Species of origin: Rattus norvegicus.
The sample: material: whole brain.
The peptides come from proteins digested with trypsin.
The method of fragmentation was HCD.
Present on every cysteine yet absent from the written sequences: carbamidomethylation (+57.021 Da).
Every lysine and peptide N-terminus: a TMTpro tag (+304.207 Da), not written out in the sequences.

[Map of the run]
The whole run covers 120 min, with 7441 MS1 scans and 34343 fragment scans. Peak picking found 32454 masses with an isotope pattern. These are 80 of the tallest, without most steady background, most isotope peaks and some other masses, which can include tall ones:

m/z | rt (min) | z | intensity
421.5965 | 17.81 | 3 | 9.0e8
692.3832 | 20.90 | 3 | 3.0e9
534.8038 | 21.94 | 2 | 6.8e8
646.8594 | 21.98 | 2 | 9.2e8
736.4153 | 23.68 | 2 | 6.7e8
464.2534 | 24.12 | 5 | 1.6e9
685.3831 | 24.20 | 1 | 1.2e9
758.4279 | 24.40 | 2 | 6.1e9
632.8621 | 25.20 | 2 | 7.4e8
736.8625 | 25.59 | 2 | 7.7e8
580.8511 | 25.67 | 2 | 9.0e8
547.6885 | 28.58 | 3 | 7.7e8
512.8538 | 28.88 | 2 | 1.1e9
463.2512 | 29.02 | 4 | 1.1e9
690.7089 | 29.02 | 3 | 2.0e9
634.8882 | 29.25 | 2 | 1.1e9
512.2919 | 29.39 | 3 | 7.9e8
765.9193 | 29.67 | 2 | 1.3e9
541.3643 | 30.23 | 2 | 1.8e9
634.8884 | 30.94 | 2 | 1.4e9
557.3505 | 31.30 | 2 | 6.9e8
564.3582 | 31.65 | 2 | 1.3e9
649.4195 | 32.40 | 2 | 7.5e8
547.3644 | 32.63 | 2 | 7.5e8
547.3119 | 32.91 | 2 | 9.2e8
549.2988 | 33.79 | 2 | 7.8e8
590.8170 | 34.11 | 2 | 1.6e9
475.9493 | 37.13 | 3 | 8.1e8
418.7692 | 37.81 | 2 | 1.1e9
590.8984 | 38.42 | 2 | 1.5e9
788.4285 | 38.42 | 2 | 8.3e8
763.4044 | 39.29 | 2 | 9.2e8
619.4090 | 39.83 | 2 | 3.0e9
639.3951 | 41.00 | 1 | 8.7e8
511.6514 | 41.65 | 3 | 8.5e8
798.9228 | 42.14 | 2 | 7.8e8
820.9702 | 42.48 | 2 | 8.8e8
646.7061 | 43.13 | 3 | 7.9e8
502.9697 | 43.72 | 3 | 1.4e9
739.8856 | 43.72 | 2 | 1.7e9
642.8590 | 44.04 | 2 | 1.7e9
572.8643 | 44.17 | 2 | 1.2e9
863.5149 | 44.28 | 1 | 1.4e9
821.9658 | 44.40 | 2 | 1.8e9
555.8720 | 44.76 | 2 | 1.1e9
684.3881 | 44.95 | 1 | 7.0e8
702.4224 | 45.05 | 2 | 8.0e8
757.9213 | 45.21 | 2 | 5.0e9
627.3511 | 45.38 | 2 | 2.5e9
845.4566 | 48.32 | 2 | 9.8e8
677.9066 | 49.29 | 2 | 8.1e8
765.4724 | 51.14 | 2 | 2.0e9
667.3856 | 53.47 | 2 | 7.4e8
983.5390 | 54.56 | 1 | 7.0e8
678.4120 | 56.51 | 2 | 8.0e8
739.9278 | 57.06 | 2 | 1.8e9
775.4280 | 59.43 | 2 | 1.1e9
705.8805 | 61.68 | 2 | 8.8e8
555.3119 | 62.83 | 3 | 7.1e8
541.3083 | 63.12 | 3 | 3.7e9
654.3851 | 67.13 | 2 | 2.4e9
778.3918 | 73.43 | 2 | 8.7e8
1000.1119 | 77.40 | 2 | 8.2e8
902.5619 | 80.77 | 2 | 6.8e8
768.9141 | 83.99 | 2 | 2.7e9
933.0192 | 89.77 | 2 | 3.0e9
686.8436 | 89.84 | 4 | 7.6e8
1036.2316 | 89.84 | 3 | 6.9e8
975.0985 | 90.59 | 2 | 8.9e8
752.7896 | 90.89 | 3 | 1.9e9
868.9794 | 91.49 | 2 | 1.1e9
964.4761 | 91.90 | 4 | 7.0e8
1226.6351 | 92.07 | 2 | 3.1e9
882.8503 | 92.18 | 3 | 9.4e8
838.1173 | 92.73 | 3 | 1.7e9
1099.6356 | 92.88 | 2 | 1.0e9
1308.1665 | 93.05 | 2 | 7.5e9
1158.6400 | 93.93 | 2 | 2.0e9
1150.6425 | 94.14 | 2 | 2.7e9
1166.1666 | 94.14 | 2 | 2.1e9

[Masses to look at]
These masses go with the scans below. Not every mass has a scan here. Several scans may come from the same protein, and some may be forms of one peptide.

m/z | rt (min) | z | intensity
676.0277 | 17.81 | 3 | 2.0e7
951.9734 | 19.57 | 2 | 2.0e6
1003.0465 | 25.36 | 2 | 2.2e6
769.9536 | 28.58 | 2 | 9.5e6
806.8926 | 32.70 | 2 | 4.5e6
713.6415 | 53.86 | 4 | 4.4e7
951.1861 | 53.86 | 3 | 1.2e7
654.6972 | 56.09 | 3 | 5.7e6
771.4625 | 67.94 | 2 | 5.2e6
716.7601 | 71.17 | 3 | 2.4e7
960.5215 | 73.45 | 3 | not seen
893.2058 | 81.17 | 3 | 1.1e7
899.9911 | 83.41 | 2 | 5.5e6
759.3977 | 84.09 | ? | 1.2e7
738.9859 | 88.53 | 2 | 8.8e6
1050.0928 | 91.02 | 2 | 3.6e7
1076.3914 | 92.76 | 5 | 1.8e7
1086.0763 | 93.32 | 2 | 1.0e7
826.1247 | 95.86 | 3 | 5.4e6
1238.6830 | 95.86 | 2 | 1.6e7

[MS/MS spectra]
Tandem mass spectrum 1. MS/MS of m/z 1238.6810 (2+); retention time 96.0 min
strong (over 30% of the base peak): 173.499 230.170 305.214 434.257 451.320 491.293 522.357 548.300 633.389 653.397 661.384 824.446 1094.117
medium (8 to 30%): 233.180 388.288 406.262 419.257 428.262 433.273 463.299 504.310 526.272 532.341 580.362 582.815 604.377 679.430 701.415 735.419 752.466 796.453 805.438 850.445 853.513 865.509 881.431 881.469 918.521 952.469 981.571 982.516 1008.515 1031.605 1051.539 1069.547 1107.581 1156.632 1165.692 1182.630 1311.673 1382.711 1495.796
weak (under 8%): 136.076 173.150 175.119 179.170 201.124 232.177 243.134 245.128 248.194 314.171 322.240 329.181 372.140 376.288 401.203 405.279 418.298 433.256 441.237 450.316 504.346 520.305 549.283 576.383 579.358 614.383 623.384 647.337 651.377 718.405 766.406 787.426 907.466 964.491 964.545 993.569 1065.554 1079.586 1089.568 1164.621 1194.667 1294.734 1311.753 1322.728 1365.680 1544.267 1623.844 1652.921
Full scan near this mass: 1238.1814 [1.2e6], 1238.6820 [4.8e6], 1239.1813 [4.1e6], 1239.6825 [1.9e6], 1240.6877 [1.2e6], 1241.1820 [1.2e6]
Peptide matches:
* ENLYGTSLEAIQTVMAK	0.99
Assignments:
- immonium Y, 136.076
- internal-SL, 201.124
- internal-LE, 243.134
- cleaved tag, 305.214
- internal-LEA, 314.171
- internal-QTV, 329.181
- internal-SLEA, 401.203
- a1+, 406.262
- b1+, 434.257
- y1+, 451.320
- y2-H2O+, 504.346
- a2+, 520.305
- y2+, 522.357
- b2+, 548.300
- a3+, 633.389
- y3+, 653.397
- b3+, 661.384
- y4+, 752.466
- a4+, 796.453
- b4+, 824.446
- y5+, 853.513
- b5+, 881.469
- y6-NH3+, 964.545
- y6+, 981.571
- b6+, 982.516
- b7-H2O+, 1051.539
- b7+, 1069.547
- b8-H2O+, 1164.621
- y8+, 1165.692
- b8+, 1182.630
- y9+, 1294.734
- b9+, 1311.673
- b10-NH3+, 1365.680
- b10+, 1382.711
- b11+, 1495.796
- b12+, 1623.844
- y13+, 1652.921

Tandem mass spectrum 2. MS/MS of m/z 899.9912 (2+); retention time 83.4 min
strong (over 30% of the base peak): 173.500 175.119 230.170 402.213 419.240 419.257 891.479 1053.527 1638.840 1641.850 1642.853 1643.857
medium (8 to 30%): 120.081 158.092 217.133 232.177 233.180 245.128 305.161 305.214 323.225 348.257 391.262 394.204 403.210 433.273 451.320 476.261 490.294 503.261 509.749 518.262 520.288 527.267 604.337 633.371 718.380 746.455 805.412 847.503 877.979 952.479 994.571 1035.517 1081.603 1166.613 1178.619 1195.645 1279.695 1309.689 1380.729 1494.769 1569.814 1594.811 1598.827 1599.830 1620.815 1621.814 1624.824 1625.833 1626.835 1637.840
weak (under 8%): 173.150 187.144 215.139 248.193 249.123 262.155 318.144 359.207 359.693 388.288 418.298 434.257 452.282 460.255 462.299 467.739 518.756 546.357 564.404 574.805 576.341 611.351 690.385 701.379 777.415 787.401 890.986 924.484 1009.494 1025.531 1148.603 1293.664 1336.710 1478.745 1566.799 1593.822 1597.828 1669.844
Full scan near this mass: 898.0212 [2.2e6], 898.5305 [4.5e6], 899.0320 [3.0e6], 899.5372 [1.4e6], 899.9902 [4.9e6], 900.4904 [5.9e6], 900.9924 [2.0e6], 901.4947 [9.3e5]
Peptide matches:
* NANNSFTIITPFR	0.99
Assignments:
- immonium F, 120.081
- y1-NH3+, 158.092
- y1+, 175.119
- internal-TI-CO, 187.144
- internal-TI, 215.139
- internal-PF-CO, 217.133
- internal-PF, 245.128
- internal-FT, 249.123
- y2-NH3+, 305.161
- cleaved tag, 305.214
- a1+, 391.262
- y3-NH3+, 402.213
- y3+, 419.240
- b1+, 419.257
- a2+, 462.299
- b2+, 490.294
- y4-NH3+, 503.261
- y4+, 520.288
- a3+, 576.341
- b3+, 604.337
- y5+, 633.371
- a4+, 690.385
- b4+, 718.380
- y6+, 746.455
- a5+, 777.415
- b5-H2O+, 787.401
- b5+, 805.412
- y7+, 847.503
- parent-H2O++, 890.986
- parent-NH3++, 891.479
- a6+, 924.484
- b6+, 952.479
- y8+, 994.571
- a7+, 1025.531
- b7-H2O+, 1035.517
- b7+, 1053.527
- y9+, 1081.603
- b8-H2O+, 1148.603
- b8+, 1166.613
- y10-NH3+, 1178.619
- y10+, 1195.645
- b9+, 1279.695
- y11+, 1309.689

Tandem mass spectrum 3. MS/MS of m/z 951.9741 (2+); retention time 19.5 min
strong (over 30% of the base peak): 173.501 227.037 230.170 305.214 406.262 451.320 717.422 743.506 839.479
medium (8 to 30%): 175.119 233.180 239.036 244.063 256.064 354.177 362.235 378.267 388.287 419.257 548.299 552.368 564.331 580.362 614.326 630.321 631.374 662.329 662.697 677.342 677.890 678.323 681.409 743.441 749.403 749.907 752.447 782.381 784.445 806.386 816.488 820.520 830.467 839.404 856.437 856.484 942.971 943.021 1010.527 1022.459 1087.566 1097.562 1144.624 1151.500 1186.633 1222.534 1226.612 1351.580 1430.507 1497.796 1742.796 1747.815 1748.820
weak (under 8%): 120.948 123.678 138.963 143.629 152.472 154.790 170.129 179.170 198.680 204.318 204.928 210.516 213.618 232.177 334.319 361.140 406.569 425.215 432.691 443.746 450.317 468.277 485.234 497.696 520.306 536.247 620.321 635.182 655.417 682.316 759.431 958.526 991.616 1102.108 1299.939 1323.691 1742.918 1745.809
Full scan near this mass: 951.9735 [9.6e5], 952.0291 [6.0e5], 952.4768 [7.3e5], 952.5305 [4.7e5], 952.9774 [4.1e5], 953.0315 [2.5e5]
Peptide matches:
* NEEESEEAETK	0.99
Assignments:
- cleaved tag, 305.214
- b1+, 419.257
- y1+, 451.320
- a2+, 520.306
- b2+, 548.299
- y2+, 552.368
- b3+, 677.342
- y9++, 678.323
- y3+, 681.409
- y4+, 752.447
- b4+, 806.386
- parent-H2O++, 942.971
- y6+, 1010.527
- b6+, 1022.459
- y7+, 1097.562
- b7+, 1151.500
- b8+, 1222.534
- y8+, 1226.612
- b9+, 1351.580

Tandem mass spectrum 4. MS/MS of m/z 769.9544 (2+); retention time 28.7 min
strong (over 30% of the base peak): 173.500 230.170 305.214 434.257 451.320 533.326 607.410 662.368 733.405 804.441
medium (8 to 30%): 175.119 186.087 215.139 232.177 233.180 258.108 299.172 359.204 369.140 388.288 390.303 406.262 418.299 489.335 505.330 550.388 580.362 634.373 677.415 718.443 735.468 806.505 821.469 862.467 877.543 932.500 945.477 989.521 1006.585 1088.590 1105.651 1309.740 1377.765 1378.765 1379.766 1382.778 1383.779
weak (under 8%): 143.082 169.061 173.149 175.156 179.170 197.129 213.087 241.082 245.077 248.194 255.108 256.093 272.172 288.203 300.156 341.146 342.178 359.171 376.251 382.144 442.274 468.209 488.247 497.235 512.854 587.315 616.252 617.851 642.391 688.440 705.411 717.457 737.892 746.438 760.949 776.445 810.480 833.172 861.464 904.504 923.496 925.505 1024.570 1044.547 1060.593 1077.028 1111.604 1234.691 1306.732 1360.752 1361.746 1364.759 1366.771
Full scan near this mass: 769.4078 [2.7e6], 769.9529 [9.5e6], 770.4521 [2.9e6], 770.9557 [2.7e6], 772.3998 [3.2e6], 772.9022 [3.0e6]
Peptide matches:
* EVEAAQGVK	0.99
Assignments:
- internal-AA, 143.082
- internal-QG, 186.087
- internal-VEA, 300.156
- cleaved tag, 305.214
- a1+, 406.262
- b1+, 434.257
- y1+, 451.320
- a2+, 505.330
- b2+, 533.326
- y2+, 550.388
- y3+, 607.410
- a3+, 634.373
- b3+, 662.368
- a4+, 705.411
- y4-H2O+, 717.457
- y4-NH3+, 718.443
- b4+, 733.405
- y4+, 735.468
- parent-H2O++, 760.949
- a5+, 776.445
- b5+, 804.441
- y5+, 806.505
- y6+, 877.543
- a6+, 904.504
- b6+, 932.500
- b7+, 989.521
- y7+, 1006.585
- a8+, 1060.593
- b8+, 1088.590
- y8+, 1105.651

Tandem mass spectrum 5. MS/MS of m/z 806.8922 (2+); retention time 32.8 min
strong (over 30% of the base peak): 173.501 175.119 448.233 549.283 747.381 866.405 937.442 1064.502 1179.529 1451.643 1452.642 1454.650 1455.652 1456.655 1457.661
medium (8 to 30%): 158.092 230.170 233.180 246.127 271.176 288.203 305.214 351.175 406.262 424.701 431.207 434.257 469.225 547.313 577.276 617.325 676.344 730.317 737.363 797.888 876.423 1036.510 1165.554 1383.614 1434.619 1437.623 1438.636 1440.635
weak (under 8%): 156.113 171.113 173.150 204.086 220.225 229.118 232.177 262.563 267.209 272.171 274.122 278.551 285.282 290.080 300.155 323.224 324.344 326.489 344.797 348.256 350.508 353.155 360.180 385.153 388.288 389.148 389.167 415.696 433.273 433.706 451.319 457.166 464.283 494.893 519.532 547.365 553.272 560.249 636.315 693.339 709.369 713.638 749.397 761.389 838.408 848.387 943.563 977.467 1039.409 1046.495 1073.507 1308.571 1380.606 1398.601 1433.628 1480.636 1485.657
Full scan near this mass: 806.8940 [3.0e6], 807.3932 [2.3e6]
Peptide matches:
* EDSTEAVECLR	0.99
Assignments:
- y1-NH3+, 158.092
- internal-AV, 171.113
- y1+, 175.119
- internal-VE, 229.118
- internal-CL-CO, 246.127
- y2-NH3+, 271.176
- internal-CL, 274.122
- y2+, 288.203
- internal-EC, 290.080
- internal-EAV, 300.155
- cleaved tag, 305.214
- internal-VEC, 389.148
- internal-STEA, 389.167
- a1+, 406.262
- y3-NH3+, 431.207
- b1+, 434.257
- y3+, 448.233
- b2+, 549.283
- y4-NH3+, 560.249
- y4+, 577.276
- b3+, 636.315
- y5+, 676.344
- a4+, 709.369
- b4+, 737.363
- y6+, 747.381
- parent-H2O++, 797.888
- a5+, 838.408
- b5-H2O+, 848.387
- b5+, 866.405
- y7+, 876.423
- b6+, 937.442
- y8+, 977.467
- b7+, 1036.510
- y9-H2O+, 1046.495
- y9+, 1064.502
- b8+, 1165.554
- y10+, 1179.529

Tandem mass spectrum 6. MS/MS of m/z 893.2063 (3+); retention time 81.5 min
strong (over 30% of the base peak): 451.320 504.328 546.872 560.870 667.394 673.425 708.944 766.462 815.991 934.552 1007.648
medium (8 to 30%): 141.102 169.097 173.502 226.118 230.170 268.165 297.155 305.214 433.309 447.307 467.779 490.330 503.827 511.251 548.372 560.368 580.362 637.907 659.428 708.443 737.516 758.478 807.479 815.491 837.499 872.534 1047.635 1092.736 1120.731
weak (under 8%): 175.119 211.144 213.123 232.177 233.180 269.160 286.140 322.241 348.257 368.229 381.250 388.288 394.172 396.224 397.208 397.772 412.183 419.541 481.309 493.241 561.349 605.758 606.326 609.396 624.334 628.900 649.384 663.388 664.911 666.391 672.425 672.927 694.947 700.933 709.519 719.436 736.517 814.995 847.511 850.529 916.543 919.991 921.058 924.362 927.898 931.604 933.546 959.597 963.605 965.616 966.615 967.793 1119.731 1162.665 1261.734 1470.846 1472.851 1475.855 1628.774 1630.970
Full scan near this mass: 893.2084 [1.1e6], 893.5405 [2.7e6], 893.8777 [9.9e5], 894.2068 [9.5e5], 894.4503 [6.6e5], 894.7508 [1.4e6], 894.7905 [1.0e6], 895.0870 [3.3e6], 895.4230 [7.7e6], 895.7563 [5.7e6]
Peptide matches:
* KGVNLPGAAVDLPAVSEK	0.99
Assignments:
- internal-PA-CO, 141.102
- internal-PA, 169.097
- internal-LP, 211.144
- internal-PGA, 226.118
- internal-LPG, 268.165
- internal-AVD, 286.140
- internal-PGAA, 297.155
- cleaved tag, 305.214
- internal-LPAV, 381.250
- internal-PGAAV, 396.224
- internal-DLPA, 397.208
- b2++, 397.772
- y1-H2O+, 433.309
- b3++, 447.307
- y1+, 451.320
- y6++, 467.779
- b4++, 504.328
- internal-PGAAVD, 511.251
- b5++, 560.870
- y2+, 580.362
- b6++, 609.396
- b7-H2O++, 628.900
- b7++, 637.907
- y3-H2O+, 649.384
- b8-NH3++, 664.911
- y3+, 667.394
- b8++, 673.425
- b9++, 708.944
- a1+, 709.519
- b1+, 737.516
- b10++, 758.478
- y4+, 766.462
- b11-NH3++, 807.479
- b11++, 815.991
- y5+, 837.499
- b12++, 872.534
- y6-H2O+, 916.543
- b13++, 921.058
- y6+, 934.552
- b4+, 1007.648
- y7+, 1047.635
- a5+, 1092.736
- b5+, 1120.731
- y8+, 1162.665
- y9+, 1261.734
- b11+, 1630.970

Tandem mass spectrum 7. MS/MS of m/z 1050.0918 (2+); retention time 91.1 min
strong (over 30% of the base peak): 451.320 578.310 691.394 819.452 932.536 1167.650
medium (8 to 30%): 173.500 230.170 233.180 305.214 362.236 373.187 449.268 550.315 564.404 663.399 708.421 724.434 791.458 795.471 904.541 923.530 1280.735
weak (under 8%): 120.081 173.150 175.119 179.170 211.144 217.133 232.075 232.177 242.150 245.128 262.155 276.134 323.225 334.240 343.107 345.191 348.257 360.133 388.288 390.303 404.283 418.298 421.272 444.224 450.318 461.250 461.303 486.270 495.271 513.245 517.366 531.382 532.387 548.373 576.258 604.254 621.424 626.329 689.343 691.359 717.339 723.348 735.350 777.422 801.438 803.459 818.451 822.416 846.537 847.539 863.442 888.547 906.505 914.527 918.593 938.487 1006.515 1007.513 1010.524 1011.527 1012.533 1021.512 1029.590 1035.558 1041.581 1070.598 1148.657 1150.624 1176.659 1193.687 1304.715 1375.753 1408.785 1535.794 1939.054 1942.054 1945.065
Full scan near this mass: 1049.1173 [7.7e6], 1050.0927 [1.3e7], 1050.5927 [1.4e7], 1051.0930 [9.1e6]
Peptide matches:
* GSELQLPFQACLK	0.99
Assignments:
- immonium F, 120.081
- internal-LP, 211.144
- internal-PF-CO, 217.133
- internal-AC, 232.075
- internal-LQ, 242.150
- internal-PF, 245.128
- internal-FQ, 276.134
- cleaved tag, 305.214
- a1+, 334.240
- internal-QAC, 360.133
- b1+, 362.236
- internal-PFQ, 373.187
- a2+, 421.272
- internal-PFQA, 444.224
- b2+, 449.268
- y1+, 451.320
- internal-QLPF, 486.270
- a3+, 550.315
- y2+, 564.404
- b3+, 578.310
- internal-PFQAC, 604.254
- a4+, 663.399
- b4+, 691.394
- internal-PFQACL, 717.339
- y3+, 724.434
- a5+, 791.458
- y4+, 795.471
- b5-H2O+, 801.438
- b5+, 819.452
- a6+, 904.541
- y5-NH3+, 906.505
- b6-H2O+, 914.527
- y5+, 923.530
- b6+, 932.536
- b7+, 1029.590
- parent-NH3++, 1041.581
- y6+, 1070.598
- a8+, 1148.657
- y7-NH3+, 1150.624
- y7+, 1167.650
- b8+, 1176.659
- y8+, 1280.735
- b9+, 1304.715
- b10+, 1375.753
- y9+, 1408.785
- b11+, 1535.794

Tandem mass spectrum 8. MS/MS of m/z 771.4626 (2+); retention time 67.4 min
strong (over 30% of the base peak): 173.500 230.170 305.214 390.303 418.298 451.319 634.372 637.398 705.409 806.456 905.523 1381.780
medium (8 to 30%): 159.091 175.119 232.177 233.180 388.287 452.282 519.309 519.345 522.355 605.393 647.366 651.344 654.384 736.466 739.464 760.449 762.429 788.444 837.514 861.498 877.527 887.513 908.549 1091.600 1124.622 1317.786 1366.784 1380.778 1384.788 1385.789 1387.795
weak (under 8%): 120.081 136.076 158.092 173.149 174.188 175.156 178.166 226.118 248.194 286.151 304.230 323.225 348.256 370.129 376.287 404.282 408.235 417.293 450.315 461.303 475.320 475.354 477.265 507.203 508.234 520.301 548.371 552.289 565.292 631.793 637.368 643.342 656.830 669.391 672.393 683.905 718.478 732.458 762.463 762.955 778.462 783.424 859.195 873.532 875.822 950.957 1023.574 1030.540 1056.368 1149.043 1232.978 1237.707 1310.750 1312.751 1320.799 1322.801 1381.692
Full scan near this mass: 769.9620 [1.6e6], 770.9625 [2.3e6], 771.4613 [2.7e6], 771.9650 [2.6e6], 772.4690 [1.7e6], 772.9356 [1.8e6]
Peptide matches:
* LTDATVWK	0.99
Assignments:
- immonium W, 159.091
- cleaved tag, 305.214
- a1+, 390.303
- b1+, 418.298
- y1+, 451.319
- b2+, 519.345
- b3+, 634.372
- y2+, 637.398
- b4+, 705.409
- y3+, 736.466
- parent-NH3++, 762.955
- a5+, 778.462
- b5-H2O+, 788.444
- b5+, 806.456
- y4+, 837.514
- a6+, 877.527
- b6-H2O+, 887.513
- b6+, 905.523
- y5+, 908.549
- y6+, 1023.574
- b7+, 1091.600
- y7+, 1124.622

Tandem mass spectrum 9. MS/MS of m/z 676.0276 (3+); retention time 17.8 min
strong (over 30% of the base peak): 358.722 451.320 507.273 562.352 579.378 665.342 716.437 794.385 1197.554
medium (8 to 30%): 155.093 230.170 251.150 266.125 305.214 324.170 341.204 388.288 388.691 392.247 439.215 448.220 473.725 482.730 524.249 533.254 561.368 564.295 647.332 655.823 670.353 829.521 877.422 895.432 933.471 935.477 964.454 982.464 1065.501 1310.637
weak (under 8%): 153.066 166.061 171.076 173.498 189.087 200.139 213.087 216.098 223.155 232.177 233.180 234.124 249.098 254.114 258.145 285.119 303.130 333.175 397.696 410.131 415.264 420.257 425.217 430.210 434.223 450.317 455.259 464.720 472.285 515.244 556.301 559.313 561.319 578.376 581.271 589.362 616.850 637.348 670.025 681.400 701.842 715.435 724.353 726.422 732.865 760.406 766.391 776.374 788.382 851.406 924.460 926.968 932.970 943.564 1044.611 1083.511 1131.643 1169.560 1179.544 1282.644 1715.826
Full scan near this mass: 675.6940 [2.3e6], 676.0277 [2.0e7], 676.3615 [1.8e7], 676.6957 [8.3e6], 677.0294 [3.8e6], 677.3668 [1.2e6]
Peptide matches:
* SDGTETSTNLHQK	0.99
Assignments:
- internal-TS-H2O, 171.076
- internal-TS, 189.087
- internal-TN, 216.098
- internal-LH-CO, 223.155
- internal-LH, 251.150
- internal-HQ, 266.125
- internal-STN-H2O, 285.119
- internal-STN, 303.130
- cleaved tag, 305.214
- y3++, 358.722
- b1+, 392.247
- y4++, 415.264
- y1+, 451.320
- y5++, 472.285
- b2+, 507.273
- y2-H2O+, 561.368
- y2-NH3+, 562.352
- b3+, 564.295
- y2+, 579.378
- y8++, 616.850
- a4+, 637.348
- b4-H2O+, 647.332
- b4+, 665.342
- parent-H2O+++, 670.025
- parent-NH3+++, 670.353
- y3+, 716.437
- b11++, 724.353
- y11++, 760.406
- a5+, 766.391
- b5-H2O+, 776.374
- b12++, 788.382
- b5+, 794.385
- y4+, 829.521
- b6-H2O+, 877.422
- b6+, 895.432
- y5+, 943.564
- b7-H2O+, 964.454
- b7+, 982.464
- y6+, 1044.611
- b8-H2O+, 1065.501
- b8+, 1083.511
- y7+, 1131.643
- a9+, 1169.560
- b9-H2O+, 1179.544
- b9+, 1197.554
- a10+, 1282.644
- b10+, 1310.637

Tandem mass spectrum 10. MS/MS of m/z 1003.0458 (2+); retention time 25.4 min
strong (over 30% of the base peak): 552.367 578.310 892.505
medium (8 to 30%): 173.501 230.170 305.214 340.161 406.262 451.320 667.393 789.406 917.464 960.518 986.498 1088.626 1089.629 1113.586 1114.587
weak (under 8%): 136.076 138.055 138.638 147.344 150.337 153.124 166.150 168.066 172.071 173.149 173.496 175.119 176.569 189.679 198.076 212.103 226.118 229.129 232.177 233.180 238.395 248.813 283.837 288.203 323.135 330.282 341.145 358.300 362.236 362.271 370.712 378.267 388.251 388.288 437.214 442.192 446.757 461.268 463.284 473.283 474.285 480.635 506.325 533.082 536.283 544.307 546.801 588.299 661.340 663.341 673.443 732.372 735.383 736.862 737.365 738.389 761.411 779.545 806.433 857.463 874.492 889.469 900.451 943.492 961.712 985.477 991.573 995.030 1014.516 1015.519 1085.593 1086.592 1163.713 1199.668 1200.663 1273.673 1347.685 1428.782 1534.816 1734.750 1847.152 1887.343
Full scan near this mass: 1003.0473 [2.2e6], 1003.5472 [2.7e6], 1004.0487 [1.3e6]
Peptide matches:
* TGDPNQPVPQDTK	0.99
Assignments:
- internal-PN, 212.103
- internal-QP, 226.118
- cleaved tag, 305.214
- internal-PNQ, 340.161
- internal-PQD, 341.145
- a1+, 378.267
- b1+, 406.262
- internal-PNQP, 437.214
- internal-PQDT, 442.192
- y1+, 451.320
- b2+, 463.284
- internal-PNQPV, 536.283
- y2+, 552.367
- b3+, 578.310
- y3+, 667.393
- a5+, 761.411
- b5+, 789.406
- y5-H2O+, 874.492
- a6+, 889.469
- y5+, 892.505
- b6+, 917.464
- y6+, 991.573
- b7+, 1014.516
- a8+, 1085.593
- a8+ isotope, 1086.592
- y7+, 1088.626
- y7+ isotope, 1089.629
- b8+, 1113.586
- b8+ isotope, 1114.587
- y8-NH3+, 1199.668
- y8-NH3+ isotope, 1200.663

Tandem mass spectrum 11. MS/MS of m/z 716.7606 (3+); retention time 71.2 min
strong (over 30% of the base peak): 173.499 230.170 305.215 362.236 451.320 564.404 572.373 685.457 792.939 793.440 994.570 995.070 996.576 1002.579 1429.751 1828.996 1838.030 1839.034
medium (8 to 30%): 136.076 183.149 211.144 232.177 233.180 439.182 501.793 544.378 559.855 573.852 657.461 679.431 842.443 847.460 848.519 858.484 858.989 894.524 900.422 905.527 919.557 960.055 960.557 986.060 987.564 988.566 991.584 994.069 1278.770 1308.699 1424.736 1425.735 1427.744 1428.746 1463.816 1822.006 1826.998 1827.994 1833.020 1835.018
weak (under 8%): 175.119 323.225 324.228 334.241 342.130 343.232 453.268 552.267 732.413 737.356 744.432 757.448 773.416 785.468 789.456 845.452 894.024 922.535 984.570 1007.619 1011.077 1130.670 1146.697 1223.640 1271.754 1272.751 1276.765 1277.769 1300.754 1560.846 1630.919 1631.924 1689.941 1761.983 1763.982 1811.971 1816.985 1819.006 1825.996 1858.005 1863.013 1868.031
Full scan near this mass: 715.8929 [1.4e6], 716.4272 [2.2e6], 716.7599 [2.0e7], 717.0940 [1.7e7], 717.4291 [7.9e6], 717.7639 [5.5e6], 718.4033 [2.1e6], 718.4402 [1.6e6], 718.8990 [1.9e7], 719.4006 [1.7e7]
Peptide matches:
* GPLLYAARPPEDLK	0.99
Assignments:
- immonium Y, 136.076
- cleaved tag, 305.215
- internal-PLL, 324.228
- a1+, 334.241
- internal-PED, 342.130
- b1+, 362.236
- internal-PPED, 439.182
- y1+, 451.320
- y5++, 453.268
- y6++, 501.793
- a3+, 544.378
- internal-PPEDL, 552.267
- y2+, 564.404
- b3+, 572.373
- b8++, 573.852
- a4+, 657.461
- y3+, 679.431
- b4+, 685.457
- y10++, 732.413
- b12++, 792.939
- b12++ isotope, 793.440
- b5+, 848.519
- y13++, 894.024
- y5+, 905.527
- b6+, 919.557
- y6-H2O+, 984.570
- y6+, 1002.579
- b8+, 1146.697
- y9+, 1300.754
- y10+, 1463.816

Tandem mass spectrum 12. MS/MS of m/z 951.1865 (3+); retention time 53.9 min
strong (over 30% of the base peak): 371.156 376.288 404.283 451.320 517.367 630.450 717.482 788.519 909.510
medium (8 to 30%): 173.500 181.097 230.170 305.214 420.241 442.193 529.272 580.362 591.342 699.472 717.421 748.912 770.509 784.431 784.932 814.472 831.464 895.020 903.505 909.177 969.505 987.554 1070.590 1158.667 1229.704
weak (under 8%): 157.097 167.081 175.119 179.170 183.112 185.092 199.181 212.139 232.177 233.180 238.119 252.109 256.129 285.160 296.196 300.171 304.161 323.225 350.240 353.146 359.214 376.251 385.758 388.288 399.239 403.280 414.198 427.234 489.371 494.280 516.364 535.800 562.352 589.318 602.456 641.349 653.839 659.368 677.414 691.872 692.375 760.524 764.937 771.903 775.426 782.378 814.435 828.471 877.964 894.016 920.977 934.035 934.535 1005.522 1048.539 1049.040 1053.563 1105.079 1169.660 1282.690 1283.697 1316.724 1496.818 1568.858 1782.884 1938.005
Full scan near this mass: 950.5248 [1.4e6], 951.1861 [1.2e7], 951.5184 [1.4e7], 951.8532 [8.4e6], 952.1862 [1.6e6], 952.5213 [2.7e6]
Peptide matches:
* VIISTPSADAPMFVMGVNHEK	0.90
Assignments:
- internal-PSA-H2O, 238.119
- internal-PSA, 256.129
- cleaved tag, 305.214
- y3++, 359.214
- internal-PSAD, 371.156
- a1+, 376.288
- b1+, 404.283
- internal-PSADA, 442.193
- y1+, 451.320
- a2+, 489.371
- y6++, 494.280
- b2+, 517.367
- y2-H2O+, 562.352
- y2+, 580.362
- a3+, 602.456
- b3+, 630.450
- b4-H2O+, 699.472
- y3+, 717.421
- b4+, 717.482
- y4-NH3+, 814.435
- y4+, 831.464
- y6+, 987.554

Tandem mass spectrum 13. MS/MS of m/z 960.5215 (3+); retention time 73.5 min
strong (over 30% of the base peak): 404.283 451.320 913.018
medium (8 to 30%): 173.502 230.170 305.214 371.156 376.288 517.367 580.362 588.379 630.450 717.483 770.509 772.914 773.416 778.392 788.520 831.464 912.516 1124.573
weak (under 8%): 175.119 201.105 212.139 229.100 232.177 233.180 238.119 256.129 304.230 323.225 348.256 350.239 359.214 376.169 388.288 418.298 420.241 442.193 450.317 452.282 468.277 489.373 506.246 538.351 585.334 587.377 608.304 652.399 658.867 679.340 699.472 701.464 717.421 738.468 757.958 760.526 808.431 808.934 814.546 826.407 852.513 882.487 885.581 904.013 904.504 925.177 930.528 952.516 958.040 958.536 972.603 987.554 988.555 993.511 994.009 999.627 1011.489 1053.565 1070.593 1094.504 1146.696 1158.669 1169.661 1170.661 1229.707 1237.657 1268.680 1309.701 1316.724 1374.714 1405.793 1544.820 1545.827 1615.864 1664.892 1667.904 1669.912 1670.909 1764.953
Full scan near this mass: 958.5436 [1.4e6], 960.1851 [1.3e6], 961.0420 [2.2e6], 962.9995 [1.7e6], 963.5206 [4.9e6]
Peptide matches:
* VIISAPSTDVPMFVMGVNHEK	0.99
Assignments:
- internal-SAP-H2O, 238.119
- internal-SAP, 256.129
- cleaved tag, 305.214
- y3++, 359.214
- internal-PMF, 376.169
- a1+, 376.288
- b1+, 404.283
- y1+, 451.320
- a2+, 489.373
- b2+, 517.367
- y2+, 580.362
- b3+, 630.450
- b4-H2O+, 699.472
- y3+, 717.421
- b4+, 717.483
- a5+, 760.526
- b5-H2O+, 770.509
- b5+, 788.520
- y4+, 831.464
- b6+, 885.581
- y5-H2O+, 912.516
- y5+, 930.528
- b7+, 972.603
- y6+, 987.554
- y6+ isotope, 988.555
- b9-H2O+, 1170.661

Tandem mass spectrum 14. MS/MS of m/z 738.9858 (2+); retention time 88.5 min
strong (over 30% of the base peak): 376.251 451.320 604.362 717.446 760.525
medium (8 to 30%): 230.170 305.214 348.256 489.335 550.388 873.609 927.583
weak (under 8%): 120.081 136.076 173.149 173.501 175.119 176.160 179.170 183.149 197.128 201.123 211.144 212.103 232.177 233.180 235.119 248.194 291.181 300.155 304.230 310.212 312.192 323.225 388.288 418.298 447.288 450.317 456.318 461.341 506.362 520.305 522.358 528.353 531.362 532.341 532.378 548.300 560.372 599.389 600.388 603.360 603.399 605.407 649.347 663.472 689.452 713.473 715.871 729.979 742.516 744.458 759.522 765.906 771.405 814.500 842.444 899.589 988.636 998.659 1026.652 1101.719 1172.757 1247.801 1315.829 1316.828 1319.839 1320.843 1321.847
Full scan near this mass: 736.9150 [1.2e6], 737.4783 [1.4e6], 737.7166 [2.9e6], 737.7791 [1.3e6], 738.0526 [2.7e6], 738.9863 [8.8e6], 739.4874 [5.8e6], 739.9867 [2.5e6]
Peptide matches:
* ALDIPLVK	0.99
Assignments:
- internal-IP-CO, 183.149
- internal-IP, 211.144
- cleaved tag, 305.214
- internal-PLV, 310.212
- a1+, 348.256
- b1+, 376.251
- y1+, 451.320
- a2+, 461.341
- b2+, 489.335
- y2-H2O+, 532.378
- y2+, 550.388
- b3+, 604.362
- y3+, 663.472
- a4+, 689.452
- b4+, 717.446
- parent-H2O++, 729.979
- y4-H2O+, 742.516
- y4+, 760.525
- b5+, 814.500
- y5+, 873.609
- a6+, 899.589
- b6+, 927.583
- y6+, 988.636
- a7+, 998.659
- b7+, 1026.652
- y7+, 1101.719

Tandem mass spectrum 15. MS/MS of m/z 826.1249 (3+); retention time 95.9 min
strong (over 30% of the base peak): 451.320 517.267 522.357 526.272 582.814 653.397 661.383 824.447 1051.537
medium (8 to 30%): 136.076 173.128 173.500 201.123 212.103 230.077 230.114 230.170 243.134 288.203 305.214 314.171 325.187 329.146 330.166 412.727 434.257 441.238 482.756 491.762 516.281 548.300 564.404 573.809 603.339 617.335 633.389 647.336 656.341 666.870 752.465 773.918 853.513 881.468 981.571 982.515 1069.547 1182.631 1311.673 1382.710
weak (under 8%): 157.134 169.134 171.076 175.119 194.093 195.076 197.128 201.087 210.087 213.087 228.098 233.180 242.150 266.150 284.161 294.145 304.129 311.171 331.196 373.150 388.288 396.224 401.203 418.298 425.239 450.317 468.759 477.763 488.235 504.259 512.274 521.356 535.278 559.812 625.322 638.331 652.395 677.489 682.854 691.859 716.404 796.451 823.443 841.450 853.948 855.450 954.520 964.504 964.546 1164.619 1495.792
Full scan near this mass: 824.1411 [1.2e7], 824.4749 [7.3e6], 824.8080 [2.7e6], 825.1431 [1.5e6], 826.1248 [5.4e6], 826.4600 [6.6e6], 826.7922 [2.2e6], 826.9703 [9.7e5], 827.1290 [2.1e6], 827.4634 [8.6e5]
The same neutral mass as scan 1, at another charge and at about the same time. The peaks in common include that scan's b10+, b11+, y1+, y2+, y3+, y4+, y5+ and y6+.
Peptide matches:
* ENLYGTSLEAIQTVMAK	0.99
Assignments:
- immonium Y, 136.076
- internal-SL-CO, 173.128
- internal-EA, 201.087
- internal-SL, 201.123
- internal-QT-H2O, 212.103
- internal-QT, 230.114
- internal-IQ, 242.150
- internal-LE, 243.134
- cleaved tag, 305.214
- internal-LEA, 314.171
- internal-SLE, 330.166
- internal-SLEA, 401.203
- b1+, 434.257
- y1+, 451.320
- y2+, 522.357
- b2+, 548.300
- a3+, 633.389
- y3+, 653.397
- b3+, 661.383
- y4+, 752.465
- a4+, 796.451
- b4+, 824.447
- y5+, 853.513
- b5+, 881.468
- a6+, 954.520
- b6-H2O+, 964.504
- y6-NH3+, 964.546
- y6+, 981.571
- b6+, 982.515
- b7-H2O+, 1051.537
- b7+, 1069.547
- b8-H2O+, 1164.619
- b8+, 1182.631
- b9+, 1311.673
- b10+, 1382.710
- b11+, 1495.792

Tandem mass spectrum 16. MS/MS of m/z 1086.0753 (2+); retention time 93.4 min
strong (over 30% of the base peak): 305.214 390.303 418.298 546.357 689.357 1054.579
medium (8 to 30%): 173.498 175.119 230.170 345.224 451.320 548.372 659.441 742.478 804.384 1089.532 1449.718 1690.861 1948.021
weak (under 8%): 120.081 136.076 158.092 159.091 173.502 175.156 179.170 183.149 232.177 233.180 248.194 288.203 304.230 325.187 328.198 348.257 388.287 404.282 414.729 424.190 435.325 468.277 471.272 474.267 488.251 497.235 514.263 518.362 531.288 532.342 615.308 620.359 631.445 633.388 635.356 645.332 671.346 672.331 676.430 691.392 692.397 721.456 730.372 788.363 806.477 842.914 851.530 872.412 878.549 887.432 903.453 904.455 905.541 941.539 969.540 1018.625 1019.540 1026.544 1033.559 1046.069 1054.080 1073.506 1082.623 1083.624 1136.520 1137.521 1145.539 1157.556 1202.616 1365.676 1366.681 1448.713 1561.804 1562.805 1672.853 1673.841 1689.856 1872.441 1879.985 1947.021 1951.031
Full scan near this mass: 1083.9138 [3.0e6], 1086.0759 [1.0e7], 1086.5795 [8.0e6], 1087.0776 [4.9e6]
Peptide matches:
* IQLM(+15.99)YIWVDGTGEGLR	0.99
Assignments:
- immonium Y, 136.076
- y1-NH3+, 158.092
- immonium W, 159.091
- y1+, 175.119
- y2+, 288.203
- cleaved tag, 305.214
- y3-NH3+, 328.198
- y3+, 345.224
- a1+, 390.303
- b1+, 418.298
- internal-LM(+15.99)Y, 424.190
- y4+, 474.267
- y5-NH3+, 514.263
- a2+, 518.362
- y5+, 531.288
- b2+, 546.357
- y6-NH3+, 615.308
- a3+, 631.445
- b3+, 659.441
- y7-H2O+, 671.346
- y7-NH3+, 672.331
- y7+, 689.357
- b4-CH4SO+, 742.478
- y8+, 804.384
- b4+, 806.477
- y9+, 903.453
- y9+ isotope, 904.455
- b5-CH4SO+, 905.541
- a5+, 941.539
- b5+, 969.540
- b6-CH4SO+, 1018.625
- parent-CH4SO++, 1054.080
- b6+, 1082.623
- y10+, 1089.532
- y11+, 1202.616
- y12+, 1365.676
- y12+ isotope, 1366.681
- y13-CH4SO+, 1448.713
- y14-CH4SO+, 1561.804
- y15-CH4SO+, 1689.856

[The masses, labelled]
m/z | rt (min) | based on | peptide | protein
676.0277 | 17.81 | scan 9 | SDGTETSTNLHQK | Prep
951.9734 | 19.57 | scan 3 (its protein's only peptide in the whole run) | NEEESEEAETK | Erich5 (rests on one peptide)
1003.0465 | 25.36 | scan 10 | TGDPNQPVPQDTK | Nlgn2 (or a close relative)
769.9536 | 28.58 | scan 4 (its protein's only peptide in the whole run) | EVEAAQGVK | Eif5b (rests on one peptide)
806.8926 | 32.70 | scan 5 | EDSTEAVECLR | Nlgn2
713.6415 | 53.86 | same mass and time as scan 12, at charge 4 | VIISTPSADAPMFVMGVNHEK | a variant or close relative of Gapdh
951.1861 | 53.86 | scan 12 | VIISTPSADAPMFVMGVNHEK | a variant or close relative of Gapdh
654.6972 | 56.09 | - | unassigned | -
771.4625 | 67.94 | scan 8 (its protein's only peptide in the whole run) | LTDATVWK | Slc6a5 (rests on one peptide)
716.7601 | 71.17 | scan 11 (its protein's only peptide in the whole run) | GPLLYAARPPEDLK | Lrrc47 (rests on one peptide)
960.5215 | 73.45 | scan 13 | VIISAPSTDVPMFVMGVNHEK | a variant or close relative of Gapdh
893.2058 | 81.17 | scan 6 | KGVNLPGAAVDLPAVSEK | Pkm
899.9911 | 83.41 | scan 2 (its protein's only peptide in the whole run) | NANNSFTIITPFR | Dgkh (rests on one peptide)
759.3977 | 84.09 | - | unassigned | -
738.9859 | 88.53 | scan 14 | ALDIPLVK | Prpf8
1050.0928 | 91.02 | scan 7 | GSELQLPFQACLK | Prpf8
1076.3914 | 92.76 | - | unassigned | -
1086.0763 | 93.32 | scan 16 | IQLM(+15.99)YIWVDGTGEGLR | Glul
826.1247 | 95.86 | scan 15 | ENLYGTSLEAIQTVMAK | Mpp3
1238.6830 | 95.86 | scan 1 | ENLYGTSLEAIQTVMAK | Mpp3

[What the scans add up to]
- Scans 5 and 10: 2 peptides of Neuroligin-2 (Nlgn2, Q62888). These scans cover residues 320-330 and 544-556 of its 836 residues. 1 of the peptides could also come from a close relative.
- Scans 7 and 14: 2 peptides of Pre-mRNA-processing-splicing factor 8 (Prpf8, G3V6H2). These scans cover residues 421-428 and 1886-1898 of its 2335 residues.
- Scans 12 and 13: 2 peptides of Glyceraldehyde-3-phosphate dehydrogenase (Gapdh, P04797) or of its close relatives.